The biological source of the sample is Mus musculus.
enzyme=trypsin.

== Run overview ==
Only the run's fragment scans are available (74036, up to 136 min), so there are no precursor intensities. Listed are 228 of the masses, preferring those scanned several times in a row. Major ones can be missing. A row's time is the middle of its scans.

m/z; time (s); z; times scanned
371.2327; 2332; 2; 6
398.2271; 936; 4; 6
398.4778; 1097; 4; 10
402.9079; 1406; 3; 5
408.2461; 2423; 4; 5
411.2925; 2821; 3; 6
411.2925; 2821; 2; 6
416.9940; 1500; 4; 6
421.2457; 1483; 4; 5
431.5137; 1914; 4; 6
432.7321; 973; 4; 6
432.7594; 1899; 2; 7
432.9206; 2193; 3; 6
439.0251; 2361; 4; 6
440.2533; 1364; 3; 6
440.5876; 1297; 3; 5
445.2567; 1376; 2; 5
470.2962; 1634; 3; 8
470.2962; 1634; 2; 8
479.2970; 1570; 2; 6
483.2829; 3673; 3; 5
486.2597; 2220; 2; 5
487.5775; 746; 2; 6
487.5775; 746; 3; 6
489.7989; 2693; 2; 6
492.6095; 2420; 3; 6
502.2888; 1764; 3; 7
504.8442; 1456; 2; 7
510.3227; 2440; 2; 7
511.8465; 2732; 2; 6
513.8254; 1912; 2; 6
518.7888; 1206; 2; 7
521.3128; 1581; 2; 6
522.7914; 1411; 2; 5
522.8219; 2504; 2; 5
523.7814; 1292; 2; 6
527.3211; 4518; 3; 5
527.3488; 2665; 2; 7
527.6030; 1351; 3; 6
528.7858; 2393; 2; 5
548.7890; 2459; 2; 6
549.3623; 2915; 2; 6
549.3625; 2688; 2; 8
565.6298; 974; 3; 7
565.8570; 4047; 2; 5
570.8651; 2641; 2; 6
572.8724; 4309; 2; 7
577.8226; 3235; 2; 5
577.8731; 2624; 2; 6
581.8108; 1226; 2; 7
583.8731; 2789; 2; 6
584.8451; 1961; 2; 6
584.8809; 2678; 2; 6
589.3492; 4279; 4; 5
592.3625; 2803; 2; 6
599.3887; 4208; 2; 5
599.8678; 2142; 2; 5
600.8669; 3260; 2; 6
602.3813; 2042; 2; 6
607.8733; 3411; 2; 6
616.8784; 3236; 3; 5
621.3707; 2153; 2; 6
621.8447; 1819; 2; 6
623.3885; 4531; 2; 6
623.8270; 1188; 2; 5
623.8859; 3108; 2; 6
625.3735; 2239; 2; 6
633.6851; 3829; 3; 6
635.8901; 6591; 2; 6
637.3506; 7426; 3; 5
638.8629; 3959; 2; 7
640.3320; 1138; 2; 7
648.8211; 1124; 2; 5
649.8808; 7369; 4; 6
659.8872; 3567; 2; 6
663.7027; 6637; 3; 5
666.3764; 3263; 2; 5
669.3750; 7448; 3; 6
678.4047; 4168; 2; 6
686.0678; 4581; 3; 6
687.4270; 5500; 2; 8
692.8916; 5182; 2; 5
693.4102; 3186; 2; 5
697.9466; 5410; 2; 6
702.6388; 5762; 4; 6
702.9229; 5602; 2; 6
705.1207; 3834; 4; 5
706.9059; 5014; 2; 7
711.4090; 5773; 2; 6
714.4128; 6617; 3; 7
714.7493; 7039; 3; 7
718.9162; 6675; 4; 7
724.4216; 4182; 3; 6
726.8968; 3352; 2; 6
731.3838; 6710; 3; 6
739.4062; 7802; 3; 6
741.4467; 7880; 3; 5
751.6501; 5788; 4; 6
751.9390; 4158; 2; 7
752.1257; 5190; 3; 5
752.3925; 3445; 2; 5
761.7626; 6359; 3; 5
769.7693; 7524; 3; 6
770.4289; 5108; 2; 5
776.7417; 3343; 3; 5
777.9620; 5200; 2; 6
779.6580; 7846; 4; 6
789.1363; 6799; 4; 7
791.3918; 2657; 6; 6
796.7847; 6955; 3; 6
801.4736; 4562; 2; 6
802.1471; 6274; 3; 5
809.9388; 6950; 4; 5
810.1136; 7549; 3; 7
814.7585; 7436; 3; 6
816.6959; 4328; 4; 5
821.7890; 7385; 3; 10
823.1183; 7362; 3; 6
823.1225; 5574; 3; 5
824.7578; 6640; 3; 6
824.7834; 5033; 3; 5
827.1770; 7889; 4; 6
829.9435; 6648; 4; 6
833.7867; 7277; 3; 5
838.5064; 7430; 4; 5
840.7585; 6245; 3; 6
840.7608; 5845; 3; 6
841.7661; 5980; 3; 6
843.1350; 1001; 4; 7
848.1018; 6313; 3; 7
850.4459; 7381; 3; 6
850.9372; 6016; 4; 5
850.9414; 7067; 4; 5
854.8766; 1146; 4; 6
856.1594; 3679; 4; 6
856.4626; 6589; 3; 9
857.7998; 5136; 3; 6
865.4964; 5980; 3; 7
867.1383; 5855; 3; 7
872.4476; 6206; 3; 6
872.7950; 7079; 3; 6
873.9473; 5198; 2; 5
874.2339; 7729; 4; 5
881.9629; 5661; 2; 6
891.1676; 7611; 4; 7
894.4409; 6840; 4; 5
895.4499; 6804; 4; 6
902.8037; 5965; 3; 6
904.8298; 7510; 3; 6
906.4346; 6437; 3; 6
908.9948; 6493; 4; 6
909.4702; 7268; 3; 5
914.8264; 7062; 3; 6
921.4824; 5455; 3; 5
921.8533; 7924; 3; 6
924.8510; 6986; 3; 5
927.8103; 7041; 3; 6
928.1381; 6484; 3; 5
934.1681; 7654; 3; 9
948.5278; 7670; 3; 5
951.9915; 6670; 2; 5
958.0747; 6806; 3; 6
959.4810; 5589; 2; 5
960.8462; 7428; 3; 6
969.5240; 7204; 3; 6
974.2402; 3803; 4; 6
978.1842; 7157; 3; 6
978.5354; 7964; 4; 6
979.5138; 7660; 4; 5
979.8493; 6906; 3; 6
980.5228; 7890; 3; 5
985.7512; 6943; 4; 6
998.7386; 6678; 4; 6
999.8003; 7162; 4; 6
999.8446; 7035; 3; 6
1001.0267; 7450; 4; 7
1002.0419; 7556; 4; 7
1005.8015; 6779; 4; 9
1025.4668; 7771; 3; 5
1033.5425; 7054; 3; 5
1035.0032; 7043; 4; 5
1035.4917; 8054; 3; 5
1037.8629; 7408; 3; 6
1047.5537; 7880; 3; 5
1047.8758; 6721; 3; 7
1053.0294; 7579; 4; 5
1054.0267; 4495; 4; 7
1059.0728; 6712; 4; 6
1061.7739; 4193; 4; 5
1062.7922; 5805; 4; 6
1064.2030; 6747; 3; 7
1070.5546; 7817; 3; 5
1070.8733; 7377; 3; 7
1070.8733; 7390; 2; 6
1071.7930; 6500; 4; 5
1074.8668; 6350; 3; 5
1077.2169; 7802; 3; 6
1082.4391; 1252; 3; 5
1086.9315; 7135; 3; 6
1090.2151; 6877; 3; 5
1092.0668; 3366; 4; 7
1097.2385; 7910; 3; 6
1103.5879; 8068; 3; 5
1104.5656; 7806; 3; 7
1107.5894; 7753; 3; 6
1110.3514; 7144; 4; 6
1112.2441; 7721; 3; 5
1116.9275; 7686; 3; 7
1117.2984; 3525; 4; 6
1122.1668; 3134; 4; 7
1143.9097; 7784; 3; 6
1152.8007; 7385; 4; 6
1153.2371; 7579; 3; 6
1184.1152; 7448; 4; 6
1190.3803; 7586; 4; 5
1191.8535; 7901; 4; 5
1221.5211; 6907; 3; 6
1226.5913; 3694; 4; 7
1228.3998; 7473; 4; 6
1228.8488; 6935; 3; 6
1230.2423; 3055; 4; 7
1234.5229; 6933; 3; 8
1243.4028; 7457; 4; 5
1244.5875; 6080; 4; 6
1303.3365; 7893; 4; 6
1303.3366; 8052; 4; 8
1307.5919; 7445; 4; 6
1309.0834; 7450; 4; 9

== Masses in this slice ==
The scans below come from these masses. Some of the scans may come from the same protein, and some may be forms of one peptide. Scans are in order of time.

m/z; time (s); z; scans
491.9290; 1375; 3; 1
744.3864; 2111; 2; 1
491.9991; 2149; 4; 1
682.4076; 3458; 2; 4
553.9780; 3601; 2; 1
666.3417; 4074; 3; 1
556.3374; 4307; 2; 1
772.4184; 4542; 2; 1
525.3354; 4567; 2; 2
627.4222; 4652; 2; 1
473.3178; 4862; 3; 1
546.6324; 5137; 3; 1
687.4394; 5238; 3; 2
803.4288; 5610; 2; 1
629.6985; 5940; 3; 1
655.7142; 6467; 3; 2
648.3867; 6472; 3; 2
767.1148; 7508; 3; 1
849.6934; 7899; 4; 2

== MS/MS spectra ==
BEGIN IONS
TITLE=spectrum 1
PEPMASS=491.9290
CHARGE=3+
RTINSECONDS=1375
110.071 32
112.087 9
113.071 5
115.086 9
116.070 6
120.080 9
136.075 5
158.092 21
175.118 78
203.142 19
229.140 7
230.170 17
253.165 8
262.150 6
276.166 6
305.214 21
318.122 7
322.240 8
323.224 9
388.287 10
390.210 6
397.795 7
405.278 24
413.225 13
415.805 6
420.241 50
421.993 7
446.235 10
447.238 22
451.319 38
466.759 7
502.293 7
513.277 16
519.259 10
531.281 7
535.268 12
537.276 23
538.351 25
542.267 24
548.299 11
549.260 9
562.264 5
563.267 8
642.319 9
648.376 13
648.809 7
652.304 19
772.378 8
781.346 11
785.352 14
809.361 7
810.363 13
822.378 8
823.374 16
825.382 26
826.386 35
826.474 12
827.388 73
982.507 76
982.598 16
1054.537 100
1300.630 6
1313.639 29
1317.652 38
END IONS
Assigned peaks:
110.071 → Imm-H
112.087 → Imm-R-NH3
158.092 → y1-NH3
175.118 → y1
276.166 → y2
305.214 → cleaved tag
413.225 → y3
420.241 → b1
466.759 → b5^2
513.277 → int(LRQD)
519.259 → y8-NH3^2
531.281 → b6^2
542.267 → y4
785.352 → y6
1054.537 → y8
Candidates, best first:
1. [TMTpro]-DLRQDEHTR (99%)

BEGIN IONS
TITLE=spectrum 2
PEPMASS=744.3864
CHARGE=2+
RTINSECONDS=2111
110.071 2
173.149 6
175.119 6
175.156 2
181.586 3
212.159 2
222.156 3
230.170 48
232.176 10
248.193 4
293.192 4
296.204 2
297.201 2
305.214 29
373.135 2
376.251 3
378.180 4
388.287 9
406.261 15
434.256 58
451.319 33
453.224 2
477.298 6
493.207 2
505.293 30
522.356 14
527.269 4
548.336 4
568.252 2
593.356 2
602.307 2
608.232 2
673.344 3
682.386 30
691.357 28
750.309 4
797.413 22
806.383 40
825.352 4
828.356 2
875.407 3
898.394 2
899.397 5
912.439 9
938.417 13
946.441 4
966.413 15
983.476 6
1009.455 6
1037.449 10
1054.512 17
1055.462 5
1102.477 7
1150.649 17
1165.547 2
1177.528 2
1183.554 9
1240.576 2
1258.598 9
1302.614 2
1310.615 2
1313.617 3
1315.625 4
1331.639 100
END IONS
Assigned peaks:
305.214 → cleaved tag
373.135 → int(AADD)
406.261 → a1
434.256 → b1
451.319 → y1
477.298 → a2
505.293 → b2
522.356 → y2
548.336 → a3
673.344 → b4-H2O
682.386 → y3
691.357 → b4
797.413 → y4
806.383 → b5
912.439 → y5
938.417 → a6
966.413 → b6
983.476 → y6
1009.455 → a7
1037.449 → b7
1054.512 → y7
Candidates, best first:
1. [TMTpro]-EAADDC[Carbamidomethyl]AK[TMTpro] (99%)

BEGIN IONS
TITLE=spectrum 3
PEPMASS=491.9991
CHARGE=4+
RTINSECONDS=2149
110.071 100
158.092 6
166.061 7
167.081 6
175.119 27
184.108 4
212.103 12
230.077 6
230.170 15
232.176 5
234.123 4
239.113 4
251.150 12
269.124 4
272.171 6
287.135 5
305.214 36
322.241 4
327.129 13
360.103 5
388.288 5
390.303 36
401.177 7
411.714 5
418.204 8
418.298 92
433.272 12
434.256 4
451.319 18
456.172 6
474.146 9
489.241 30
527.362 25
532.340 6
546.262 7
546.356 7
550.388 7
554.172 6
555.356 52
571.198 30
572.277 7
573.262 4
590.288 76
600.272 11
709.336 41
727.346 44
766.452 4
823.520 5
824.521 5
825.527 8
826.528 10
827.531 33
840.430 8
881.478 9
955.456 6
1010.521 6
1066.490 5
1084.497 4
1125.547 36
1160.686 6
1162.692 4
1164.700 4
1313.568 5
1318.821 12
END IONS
Assigned peaks:
110.071 → Imm-H
158.092 → y1-NH3
175.119 → y1
184.108 → int(PN-CO)
212.103 → int(PN)
230.077 → int(ND)
239.113 → int(HT)
251.150 → int(IH)
287.135 → y2-NH3
305.214 → cleaved tag
327.129 → int(PND)
360.103 → int(DED)
390.303 → a1
401.177 → y3-NH3
411.714 → y7-H2O^2
418.204 → y3
418.298 → b1
456.172 → int(PNDE)
474.146 → int(NDED)
489.241 → y4
527.362 → a2
555.356 → b2
571.198 → int(PNDED)
572.277 → y5-H2O
573.262 → y5-NH3
590.288 → y5
600.272 → y10^2
709.336 → y6-H2O
727.346 → y6
766.452 → b4
840.430 → y7
881.478 → b5
955.456 → y8
1010.521 → b6
1066.490 → y9-H2O
1084.497 → y9
1125.547 → b7
1313.568 → y11
Candidates, best first:
1. [TMTpro]-LHPNDEDIHTANER (99%)

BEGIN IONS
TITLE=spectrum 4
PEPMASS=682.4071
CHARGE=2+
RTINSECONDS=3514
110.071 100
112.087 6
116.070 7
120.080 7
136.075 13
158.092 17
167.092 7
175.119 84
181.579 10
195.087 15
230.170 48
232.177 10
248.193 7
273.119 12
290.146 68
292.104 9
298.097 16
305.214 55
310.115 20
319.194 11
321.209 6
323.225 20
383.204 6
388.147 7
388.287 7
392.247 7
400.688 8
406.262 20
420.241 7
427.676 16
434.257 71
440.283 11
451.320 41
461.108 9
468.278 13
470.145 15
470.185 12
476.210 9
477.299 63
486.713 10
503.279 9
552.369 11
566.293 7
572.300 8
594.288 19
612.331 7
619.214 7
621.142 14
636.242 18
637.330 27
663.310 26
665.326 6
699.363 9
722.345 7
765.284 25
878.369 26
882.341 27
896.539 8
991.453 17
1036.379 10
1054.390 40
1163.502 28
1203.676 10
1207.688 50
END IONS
Assigned peaks:
136.075 → Imm-Y
305.214 → cleaved tag
440.283 → a1
451.320 → y1
468.278 → b1
552.369 → y2
612.331 → b3
699.363 → b4
896.539 → y6
Candidates, best first:
1. [TMTpro]-YGSSLTK[TMTpro] (90%)

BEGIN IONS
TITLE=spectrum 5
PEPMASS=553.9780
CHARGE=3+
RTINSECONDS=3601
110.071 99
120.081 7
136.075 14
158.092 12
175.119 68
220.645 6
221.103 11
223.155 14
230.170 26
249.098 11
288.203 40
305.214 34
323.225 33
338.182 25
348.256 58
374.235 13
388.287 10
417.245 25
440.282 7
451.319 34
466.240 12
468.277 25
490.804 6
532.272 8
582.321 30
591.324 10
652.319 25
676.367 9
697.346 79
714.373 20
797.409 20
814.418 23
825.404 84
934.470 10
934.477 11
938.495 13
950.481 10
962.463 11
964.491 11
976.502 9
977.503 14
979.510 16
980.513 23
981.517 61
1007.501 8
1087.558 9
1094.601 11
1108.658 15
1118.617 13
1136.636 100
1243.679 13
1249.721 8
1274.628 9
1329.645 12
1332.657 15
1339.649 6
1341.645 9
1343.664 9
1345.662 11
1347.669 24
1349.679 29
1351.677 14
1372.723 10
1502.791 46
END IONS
Assigned peaks:
120.081 → Imm-F
158.092 → y1-NH3
175.119 → y1
288.203 → y2
305.214 → cleaved tag
417.245 → y3
532.272 → y4
1243.679 → b5
1372.723 → b6
Candidates, best first:
1. [TMTpro]-FDK[TMTpro]EDEIR (90%)

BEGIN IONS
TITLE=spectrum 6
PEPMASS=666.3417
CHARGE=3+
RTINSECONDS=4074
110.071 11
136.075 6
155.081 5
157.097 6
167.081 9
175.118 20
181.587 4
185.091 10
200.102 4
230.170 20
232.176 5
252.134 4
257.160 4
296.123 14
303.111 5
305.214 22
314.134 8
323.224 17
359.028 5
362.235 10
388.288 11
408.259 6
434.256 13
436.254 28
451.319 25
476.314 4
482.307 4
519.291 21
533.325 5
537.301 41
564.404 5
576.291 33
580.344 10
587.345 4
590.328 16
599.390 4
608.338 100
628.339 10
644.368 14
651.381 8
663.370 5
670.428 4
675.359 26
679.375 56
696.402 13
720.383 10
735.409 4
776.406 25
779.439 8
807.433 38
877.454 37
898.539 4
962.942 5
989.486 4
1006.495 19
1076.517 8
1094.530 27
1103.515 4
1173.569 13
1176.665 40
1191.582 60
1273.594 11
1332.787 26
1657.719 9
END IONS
Assigned peaks:
157.097 → int(VG)
167.081 → int(PS-H2O)
175.118 → y1
185.091 → int(PS)
200.102 → int(AQ)
257.160 → y2-NH3
296.123 → int(PSE-H2O)
303.111 → int(GNM)
305.214 → cleaved tag
314.134 → int(PSE)
408.259 → a1
436.254 → b1
519.291 → b2-H2O
537.301 → b2
576.291 → y5
580.344 → a3
590.328 → b3-H2O
608.338 → b3
651.381 → a4
675.359 → y6
679.375 → b4
776.406 → y7
779.439 → a5
807.433 → b5
877.454 → y8
1006.495 → y9
Candidates, best first:
1. [TMTpro]-MTAAQPSETTVGNMVR (99%)

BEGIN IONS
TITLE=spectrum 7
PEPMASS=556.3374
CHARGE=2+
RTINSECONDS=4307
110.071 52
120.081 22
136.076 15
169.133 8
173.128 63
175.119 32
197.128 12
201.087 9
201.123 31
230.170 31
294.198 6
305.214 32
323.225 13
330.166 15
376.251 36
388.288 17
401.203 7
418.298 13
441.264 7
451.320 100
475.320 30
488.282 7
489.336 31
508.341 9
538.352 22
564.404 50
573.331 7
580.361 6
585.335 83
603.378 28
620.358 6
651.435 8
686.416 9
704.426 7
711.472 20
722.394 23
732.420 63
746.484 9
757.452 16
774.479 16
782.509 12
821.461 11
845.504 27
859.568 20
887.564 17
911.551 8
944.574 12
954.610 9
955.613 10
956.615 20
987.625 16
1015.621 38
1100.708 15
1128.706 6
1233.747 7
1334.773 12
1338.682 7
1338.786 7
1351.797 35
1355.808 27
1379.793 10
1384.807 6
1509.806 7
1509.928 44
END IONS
Assigned peaks:
120.081 → Imm-F
173.128 → a2
201.123 → b2
305.214 → cleaved tag
330.166 → b3
401.203 → b4
451.320 → y1
564.404 → y2
711.472 → y3
782.509 → y4
911.551 → y5
Candidates, best first:
1. TVEAFLK[TMTpro] (98%)

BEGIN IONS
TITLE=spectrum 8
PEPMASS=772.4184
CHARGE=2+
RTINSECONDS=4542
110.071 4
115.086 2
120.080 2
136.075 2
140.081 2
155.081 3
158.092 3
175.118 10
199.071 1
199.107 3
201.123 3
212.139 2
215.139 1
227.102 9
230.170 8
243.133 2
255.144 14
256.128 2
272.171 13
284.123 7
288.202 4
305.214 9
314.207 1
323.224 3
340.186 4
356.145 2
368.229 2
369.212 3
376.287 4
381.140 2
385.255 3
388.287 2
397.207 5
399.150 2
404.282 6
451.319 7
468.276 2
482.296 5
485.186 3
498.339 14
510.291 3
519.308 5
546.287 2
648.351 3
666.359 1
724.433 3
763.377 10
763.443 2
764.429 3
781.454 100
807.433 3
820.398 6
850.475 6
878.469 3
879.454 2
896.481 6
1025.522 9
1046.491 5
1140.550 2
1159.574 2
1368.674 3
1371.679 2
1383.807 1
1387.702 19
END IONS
Assigned peaks:
155.081 → int(GP)
158.092 → y1-NH3
175.118 → y1
199.107 → int(PE-CO)
215.139 → int(EL-CO)
227.102 → int(PE)
243.133 → int(EL)
255.144 → y2-NH3
272.171 → y2
284.123 → int(GPE)
305.214 → cleaved tag
340.186 → int(PEL)
368.229 → y3-NH3
376.287 → a1
385.255 → y3
397.207 → int(GPEL)
399.150 → int(EN[Deamidated]GP)
404.282 → b1
498.339 → y4
519.308 → b2
648.351 → b3
724.433 → y6
763.377 → b4
763.443 → y7-H2O
764.429 → y7-NH3
781.454 → y7
820.398 → b5
878.469 → y8-H2O
879.454 → y8-NH3
896.481 → y8
1025.522 → y9
1046.491 → b7
1140.550 → y10
1159.574 → b8
Candidates, best first:
1. [TMTpro]-VDEN[Deamidated]GPELLPR (99%)

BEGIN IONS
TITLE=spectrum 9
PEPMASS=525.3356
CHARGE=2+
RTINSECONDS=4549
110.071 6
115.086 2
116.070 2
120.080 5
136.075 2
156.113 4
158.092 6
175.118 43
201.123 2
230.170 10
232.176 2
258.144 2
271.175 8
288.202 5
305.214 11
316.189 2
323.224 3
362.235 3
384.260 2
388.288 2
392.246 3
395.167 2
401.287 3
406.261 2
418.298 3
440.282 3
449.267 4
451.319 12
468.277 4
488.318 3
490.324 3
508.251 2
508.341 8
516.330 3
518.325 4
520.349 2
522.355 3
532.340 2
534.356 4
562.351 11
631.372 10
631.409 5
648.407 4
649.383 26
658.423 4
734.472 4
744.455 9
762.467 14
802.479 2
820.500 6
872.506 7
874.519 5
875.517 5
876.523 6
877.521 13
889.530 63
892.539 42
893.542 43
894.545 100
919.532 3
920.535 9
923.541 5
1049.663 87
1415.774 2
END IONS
Assigned peaks:
158.092 → y1-NH3
175.118 → y1
258.144 → int(GLS)
271.175 → y2-NH3
288.202 → y2
305.214 → cleaved tag
384.260 → y3-NH3
392.246 → b1
401.287 → y3
449.267 → b2
488.318 → y4
516.330 → parent-H2O^2
534.356 → a3
562.351 → b3
631.372 → b4-H2O
649.383 → b4
658.423 → y6
734.472 → a5
744.455 → b5-H2O
762.467 → b5
1049.663 → parent
Candidates, best first:
1. [TMTpro]-SGLSLLR (95%)

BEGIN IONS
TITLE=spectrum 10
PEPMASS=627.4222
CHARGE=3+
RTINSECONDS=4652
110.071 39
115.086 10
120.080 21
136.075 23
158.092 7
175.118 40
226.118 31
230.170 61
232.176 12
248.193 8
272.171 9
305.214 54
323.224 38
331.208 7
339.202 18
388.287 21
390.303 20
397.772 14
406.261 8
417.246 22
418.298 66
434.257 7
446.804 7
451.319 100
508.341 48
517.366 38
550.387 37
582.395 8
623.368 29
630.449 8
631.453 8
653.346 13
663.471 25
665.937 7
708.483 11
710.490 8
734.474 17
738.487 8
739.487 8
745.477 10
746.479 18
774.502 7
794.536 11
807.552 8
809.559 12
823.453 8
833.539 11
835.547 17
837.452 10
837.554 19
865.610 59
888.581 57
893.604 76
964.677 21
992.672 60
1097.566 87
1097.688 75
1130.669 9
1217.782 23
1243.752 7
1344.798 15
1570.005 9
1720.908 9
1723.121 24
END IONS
Assigned peaks:
305.214 → cleaved tag
339.202 → int(PQL)
397.772 → b2^2
451.319 → y1
550.387 → y2
663.471 → y3
665.937 → b7^2
774.502 → y4-NH3
794.536 → b2
865.610 → a3
888.581 → y5
893.604 → b3
964.677 → a4
992.672 → b4
1217.782 → b6
Candidates, best first:
1. [TMTpro]-K[TMTpro]GVVPQLVK[TMTpro] (99%)

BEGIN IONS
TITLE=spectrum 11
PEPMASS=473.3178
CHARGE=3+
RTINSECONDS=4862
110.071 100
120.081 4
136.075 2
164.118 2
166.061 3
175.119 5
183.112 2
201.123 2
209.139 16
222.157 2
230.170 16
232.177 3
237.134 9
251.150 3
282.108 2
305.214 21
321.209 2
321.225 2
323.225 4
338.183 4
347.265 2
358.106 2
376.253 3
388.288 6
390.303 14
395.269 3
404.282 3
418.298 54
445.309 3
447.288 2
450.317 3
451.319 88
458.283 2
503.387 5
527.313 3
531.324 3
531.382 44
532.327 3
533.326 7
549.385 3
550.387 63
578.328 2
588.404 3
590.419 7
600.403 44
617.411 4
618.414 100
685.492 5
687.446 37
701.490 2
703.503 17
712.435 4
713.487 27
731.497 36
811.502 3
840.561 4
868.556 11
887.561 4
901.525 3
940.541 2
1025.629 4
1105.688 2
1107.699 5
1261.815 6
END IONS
Assigned peaks:
110.071 → Imm-H
183.112 → int(IS-H2O)
201.123 → int(IS)
209.139 → int(HV-CO)
237.134 → int(HV)
251.150 → int(IH)
305.214 → cleaved tag
338.183 → int(SIH)
390.303 → a1
418.298 → b1
451.319 → y1
503.387 → a2
531.382 → b2
550.387 → y2
590.419 → a3
600.403 → b3-H2O
618.414 → b3
687.446 → y3
703.503 → a4
713.487 → b4-H2O
731.497 → b4
840.561 → a5
868.556 → b5
887.561 → y5
Candidates, best first:
1. [TMTpro]-LISIHVK[TMTpro] (99%)

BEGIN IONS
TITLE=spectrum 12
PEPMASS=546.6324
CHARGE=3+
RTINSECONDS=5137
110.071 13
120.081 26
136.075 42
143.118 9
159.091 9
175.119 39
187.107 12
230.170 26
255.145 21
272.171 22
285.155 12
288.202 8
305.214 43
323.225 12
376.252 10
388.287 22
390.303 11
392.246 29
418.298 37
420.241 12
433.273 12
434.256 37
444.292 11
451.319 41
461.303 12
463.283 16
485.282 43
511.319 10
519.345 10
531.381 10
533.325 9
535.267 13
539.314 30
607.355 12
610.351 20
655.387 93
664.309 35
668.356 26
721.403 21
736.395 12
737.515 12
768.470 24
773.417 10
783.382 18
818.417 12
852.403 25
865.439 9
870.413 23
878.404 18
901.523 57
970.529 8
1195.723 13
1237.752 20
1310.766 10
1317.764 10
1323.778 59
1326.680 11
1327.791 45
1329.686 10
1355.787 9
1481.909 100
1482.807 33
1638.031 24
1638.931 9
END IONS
Assigned peaks:
120.081 → Imm-F
175.119 → y1
255.145 → y2-NH3
272.171 → y2
285.155 → int(GIN)
305.214 → cleaved tag
392.246 → b1
485.282 → y4
511.319 → a2
539.314 → b2
655.387 → y6
668.356 → b3
768.470 → y7
783.382 → b4
852.403 → b5-H2O
870.413 → b5
970.529 → y9
Candidates, best first:
1. [TMTpro]-SFEN[Deamidated]SLGINVPR (99%)

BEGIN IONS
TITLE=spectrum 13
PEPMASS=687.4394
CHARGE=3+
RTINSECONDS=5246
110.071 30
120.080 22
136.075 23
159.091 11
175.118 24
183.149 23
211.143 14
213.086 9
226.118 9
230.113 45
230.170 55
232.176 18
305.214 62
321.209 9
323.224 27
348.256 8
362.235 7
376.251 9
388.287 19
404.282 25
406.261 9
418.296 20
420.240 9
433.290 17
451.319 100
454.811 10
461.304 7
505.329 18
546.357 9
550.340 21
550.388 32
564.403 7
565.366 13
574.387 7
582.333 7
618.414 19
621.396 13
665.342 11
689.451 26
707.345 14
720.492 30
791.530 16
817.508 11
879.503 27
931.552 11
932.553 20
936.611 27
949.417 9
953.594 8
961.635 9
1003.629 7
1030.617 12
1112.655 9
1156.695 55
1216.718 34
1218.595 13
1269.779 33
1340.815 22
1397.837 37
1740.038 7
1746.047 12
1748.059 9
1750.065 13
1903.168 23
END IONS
Assigned peaks:
136.075 → Imm-Y
305.214 → cleaved tag
433.290 → b3^2
451.319 → y1
550.340 → b5^2
550.388 → y2
720.492 → y4
791.530 → y5
936.611 → b4
961.635 → y7
1156.695 → b6
1269.779 → b7
1340.815 → b8
1397.837 → b9
Candidates, best first:
1. [TMTpro]-K[TMTpro]GAAYGLAGLVK[TMTpro] (98%)

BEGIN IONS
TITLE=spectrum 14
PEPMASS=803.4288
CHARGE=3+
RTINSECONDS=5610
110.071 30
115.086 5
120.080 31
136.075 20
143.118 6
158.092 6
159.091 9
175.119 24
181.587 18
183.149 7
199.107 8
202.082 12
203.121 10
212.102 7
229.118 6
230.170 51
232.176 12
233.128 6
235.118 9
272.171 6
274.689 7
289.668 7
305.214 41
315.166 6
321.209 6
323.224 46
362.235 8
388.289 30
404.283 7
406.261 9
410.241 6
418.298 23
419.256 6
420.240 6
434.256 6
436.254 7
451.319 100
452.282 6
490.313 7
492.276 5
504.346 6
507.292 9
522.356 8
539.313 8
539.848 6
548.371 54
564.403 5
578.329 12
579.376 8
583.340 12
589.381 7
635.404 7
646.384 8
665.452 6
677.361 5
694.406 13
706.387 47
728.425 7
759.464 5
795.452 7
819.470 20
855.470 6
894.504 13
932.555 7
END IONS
Assigned peaks:
136.075 → Imm-Y
305.214 → cleaved tag
436.254 → b1
451.319 → y1
507.292 → b2
578.329 → b3
579.376 → y2
694.406 → y3
706.387 → b4
795.452 → y4
819.470 → b5
932.555 → b6
Candidates, best first:
1. [TMTpro]-MAAQIIGNM[Oxidation]YSLTDQK[TMTpro] (99%)

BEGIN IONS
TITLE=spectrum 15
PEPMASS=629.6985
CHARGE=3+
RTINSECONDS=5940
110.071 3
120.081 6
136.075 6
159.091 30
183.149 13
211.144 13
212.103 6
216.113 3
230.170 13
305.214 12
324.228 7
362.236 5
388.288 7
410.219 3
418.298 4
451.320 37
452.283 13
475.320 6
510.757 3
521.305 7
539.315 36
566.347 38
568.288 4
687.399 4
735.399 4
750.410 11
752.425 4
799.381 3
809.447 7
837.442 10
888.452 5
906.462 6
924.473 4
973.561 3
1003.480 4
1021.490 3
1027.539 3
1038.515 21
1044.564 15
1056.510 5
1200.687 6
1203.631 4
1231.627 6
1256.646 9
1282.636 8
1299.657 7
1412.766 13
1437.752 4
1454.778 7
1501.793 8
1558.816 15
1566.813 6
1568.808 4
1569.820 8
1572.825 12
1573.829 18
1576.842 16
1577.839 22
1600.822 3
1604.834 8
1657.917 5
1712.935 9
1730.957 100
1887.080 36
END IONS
Assigned peaks: no ion series assigned
Candidates, best first: none found

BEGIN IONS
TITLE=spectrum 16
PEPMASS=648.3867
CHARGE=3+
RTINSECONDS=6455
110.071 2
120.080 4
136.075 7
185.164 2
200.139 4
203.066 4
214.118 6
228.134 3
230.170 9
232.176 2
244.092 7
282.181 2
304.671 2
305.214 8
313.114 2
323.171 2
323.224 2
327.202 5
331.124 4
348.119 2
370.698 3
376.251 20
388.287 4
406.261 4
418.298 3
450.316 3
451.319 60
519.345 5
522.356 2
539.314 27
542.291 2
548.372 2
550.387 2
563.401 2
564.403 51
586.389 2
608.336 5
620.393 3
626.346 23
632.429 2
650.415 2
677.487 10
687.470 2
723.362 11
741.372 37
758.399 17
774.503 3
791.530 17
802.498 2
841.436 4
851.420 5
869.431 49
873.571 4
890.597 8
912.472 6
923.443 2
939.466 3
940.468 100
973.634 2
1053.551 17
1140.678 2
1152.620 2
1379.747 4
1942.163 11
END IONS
Assigned peaks:
136.075 → Imm-Y
200.139 → int(NL-CO)
203.066 → int(SD)
214.118 → int(VN)
228.134 → int(NL)
244.092 → int(DQ)
305.214 → cleaved tag
313.114 → int(SDQ-H2O)
327.202 → int(IVN)
331.124 → int(SDQ)
376.251 → b1
451.319 → y1
539.314 → b2
564.403 → y2
608.336 → b3-H2O
626.346 → b3
677.487 → y3
723.362 → b4-H2O
741.372 → b4
774.503 → y4-NH3
791.530 → y4
841.436 → a5
851.420 → b5-H2O
869.431 → b5
873.571 → y5-NH3
890.597 → y5
912.472 → a6
923.443 → b6-NH3
940.468 → b6
1053.551 → b7
1152.620 → b8
1379.747 → b10
Candidates, best first:
1. [TMTpro]-AYSDQAIVNLLK[TMTpro] (99%)

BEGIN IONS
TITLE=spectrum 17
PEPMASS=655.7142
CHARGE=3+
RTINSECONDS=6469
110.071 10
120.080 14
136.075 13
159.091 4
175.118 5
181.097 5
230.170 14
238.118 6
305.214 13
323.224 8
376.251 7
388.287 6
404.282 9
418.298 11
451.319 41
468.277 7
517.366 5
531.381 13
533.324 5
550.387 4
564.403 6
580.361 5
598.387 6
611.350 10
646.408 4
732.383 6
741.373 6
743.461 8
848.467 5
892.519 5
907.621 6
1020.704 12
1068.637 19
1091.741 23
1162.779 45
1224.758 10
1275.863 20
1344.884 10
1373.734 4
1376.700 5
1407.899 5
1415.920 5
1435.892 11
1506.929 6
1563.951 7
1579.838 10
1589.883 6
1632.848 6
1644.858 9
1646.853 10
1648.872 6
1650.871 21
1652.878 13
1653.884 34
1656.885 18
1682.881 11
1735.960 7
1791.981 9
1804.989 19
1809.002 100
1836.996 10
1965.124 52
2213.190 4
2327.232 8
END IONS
Assigned peaks: no ion series assigned
Candidates, best first: no reliable match

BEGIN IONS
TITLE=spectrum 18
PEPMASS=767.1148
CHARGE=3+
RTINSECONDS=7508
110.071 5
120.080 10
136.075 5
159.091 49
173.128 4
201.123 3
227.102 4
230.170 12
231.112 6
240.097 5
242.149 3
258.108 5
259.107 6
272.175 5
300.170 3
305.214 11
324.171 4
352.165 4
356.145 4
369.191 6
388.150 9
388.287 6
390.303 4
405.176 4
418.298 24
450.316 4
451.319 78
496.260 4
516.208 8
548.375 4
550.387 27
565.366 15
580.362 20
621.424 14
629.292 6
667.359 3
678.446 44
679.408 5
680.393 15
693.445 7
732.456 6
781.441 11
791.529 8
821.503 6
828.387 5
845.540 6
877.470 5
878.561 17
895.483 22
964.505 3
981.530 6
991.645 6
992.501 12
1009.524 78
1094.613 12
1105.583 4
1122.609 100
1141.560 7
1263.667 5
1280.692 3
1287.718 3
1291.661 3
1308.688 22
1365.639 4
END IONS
Assigned peaks:
120.080 → Imm-F
159.091 → Imm-W
173.128 → int(IS-CO)
201.123 → int(IS)
242.149 → int(LGA)
272.175 → int(LW-CO)
300.170 → int(LW)
305.214 → cleaved tag
390.303 → a1
418.298 → b1
451.319 → y1
550.387 → y2
565.366 → b2
580.362 → y8-H2O^2
621.424 → y3
678.446 → y4
680.393 → b3
781.441 → b4
791.529 → y5
877.470 → b5-H2O
878.561 → y6
895.483 → b5
981.530 → a6
991.645 → y7
992.501 → b6-NH3
1009.524 → b6
1094.613 → a7
1105.583 → b7-NH3
1122.609 → b7
1280.692 → a8
1291.661 → b8-NH3
1308.688 → b8
Candidates, best first:
1. [TMTpro]-IFN[Deamidated]TNNLWISLGAVK[TMTpro] (98%)

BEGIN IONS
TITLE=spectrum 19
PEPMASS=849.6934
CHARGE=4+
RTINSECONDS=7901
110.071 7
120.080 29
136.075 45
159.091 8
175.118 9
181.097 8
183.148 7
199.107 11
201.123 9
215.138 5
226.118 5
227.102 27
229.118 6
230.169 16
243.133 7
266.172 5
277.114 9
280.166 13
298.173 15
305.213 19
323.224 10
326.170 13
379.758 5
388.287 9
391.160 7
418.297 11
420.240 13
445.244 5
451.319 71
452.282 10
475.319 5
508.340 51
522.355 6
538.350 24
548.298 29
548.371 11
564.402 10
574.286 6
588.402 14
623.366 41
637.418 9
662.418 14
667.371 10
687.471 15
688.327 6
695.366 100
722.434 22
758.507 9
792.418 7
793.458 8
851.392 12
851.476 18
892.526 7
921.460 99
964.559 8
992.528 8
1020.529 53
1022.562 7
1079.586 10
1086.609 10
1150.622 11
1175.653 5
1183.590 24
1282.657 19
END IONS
Assigned peaks:
120.080 → Imm-F
136.075 → Imm-Y
181.097 → int(PT-H2O)
199.107 → int(PT)
201.123 → int(TV)
215.138 → int(IE-CO)
227.102 → int(PE)
229.118 → int(EV)
243.133 → int(IE)
280.166 → int(VPT-H2O)
298.173 → int(VPT)
305.213 → cleaved tag
326.170 → int(PEV)
391.160 → int(FEN)
420.240 → b1
445.244 → int(PTVF)
451.319 → y1
508.340 → y2
548.298 → b2
574.286 → int(PTVFE)
623.366 → y3
667.371 → a3
688.327 → int(PTVFEN)
695.366 → b3
722.434 → y4
792.418 → b4
851.476 → y5
921.460 → b5
964.559 → y6
992.528 → a6
1020.529 → b6
1079.586 → y7
1150.622 → y8
1183.590 → b7
1282.657 → b8
Candidates, best first:
1. [TMTpro]-DQFPEVYVPTVFENYIADIEVDGK[TMTpro] (99%)

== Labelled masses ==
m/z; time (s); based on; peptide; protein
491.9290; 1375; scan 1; [TMTpro]-DLRQDEHTR; Rhoc
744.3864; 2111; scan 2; [TMTpro]-EAADDC[Carbamidomethyl]AK[TMTpro]; Gcn1
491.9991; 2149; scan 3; [TMTpro]-LHPNDEDIHTANER; Asl
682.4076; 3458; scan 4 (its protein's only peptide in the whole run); [TMTpro]-YGSSLTK[TMTpro]; Tut4 (or a close relative) (rests on one peptide)
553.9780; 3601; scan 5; [TMTpro]-FDK[TMTpro]EDEIR; Gcn1
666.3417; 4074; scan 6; [TMTpro]-MTAAQPSETTVGNMVR; Eif2b2
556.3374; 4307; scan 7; TVEAFLK[TMTpro]; Eif2b2 (or a close relative)
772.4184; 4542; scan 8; [TMTpro]-VDEN[Deamidated]GPELLPR; Gcn1
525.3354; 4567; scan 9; [TMTpro]-SGLSLLR; Gcn1 (or a close relative)
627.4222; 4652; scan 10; [TMTpro]-K[TMTpro]GVVPQLVK[TMTpro]; Kpna2
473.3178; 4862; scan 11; [TMTpro]-LISIHVK[TMTpro]; Gcn1
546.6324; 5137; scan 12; [TMTpro]-SFEN[Deamidated]SLGINVPR; Ugp2
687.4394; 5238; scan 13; [TMTpro]-K[TMTpro]GAAYGLAGLVK[TMTpro]; Gcn1
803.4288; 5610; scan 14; [TMTpro]-MAAQIIGNM[Oxidation]YSLTDQK[TMTpro]; Gcn1
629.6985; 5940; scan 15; unlabelled; -
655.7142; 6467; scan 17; unlabelled; -
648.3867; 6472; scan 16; [TMTpro]-AYSDQAIVNLLK[TMTpro]; Gcn1
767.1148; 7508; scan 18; [TMTpro]-IFN[Deamidated]TNNLWISLGAVK[TMTpro]; Ugp2
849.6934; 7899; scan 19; [TMTpro]-DQFPEVYVPTVFENYIADIEVDGK[TMTpro]; Rhoc

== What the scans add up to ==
- Scans 1 and 19: 2 peptides of Rho-related GTP-binding protein RhoC (Rhoc, Q62159). These scans cover residues 28-51 and 120-128 of its 193 residues.
- Scans 2, 5, 8, 9, 11, 13, 14 and 16: 8 peptides of Stalled ribosome sensor GCN1 (Gcn1, E9PVA8). These scans cover residues 1027-1037, 1122-1128, 1135-1142, 1395-1406, 1477-1484, 1634-1649, 2374-2380 and 2610-2621 of its 2671 residues. 1 of the peptides could also come from a close relative.
- Scans 6 and 7: 2 peptides of Translation initiation factor eIF2B subunit beta (Eif2b2, Q99LD9). These scans cover residues 68-83 and 173-179 of its 351 residues. 1 of the peptides could also come from a close relative.
- Scans 12 and 18: 2 peptides of UTP--glucose-1-phosphate uridylyltransferase (Ugp2, Q91ZJ5). These scans cover residues 326-340 and 378-389 of its 508 residues.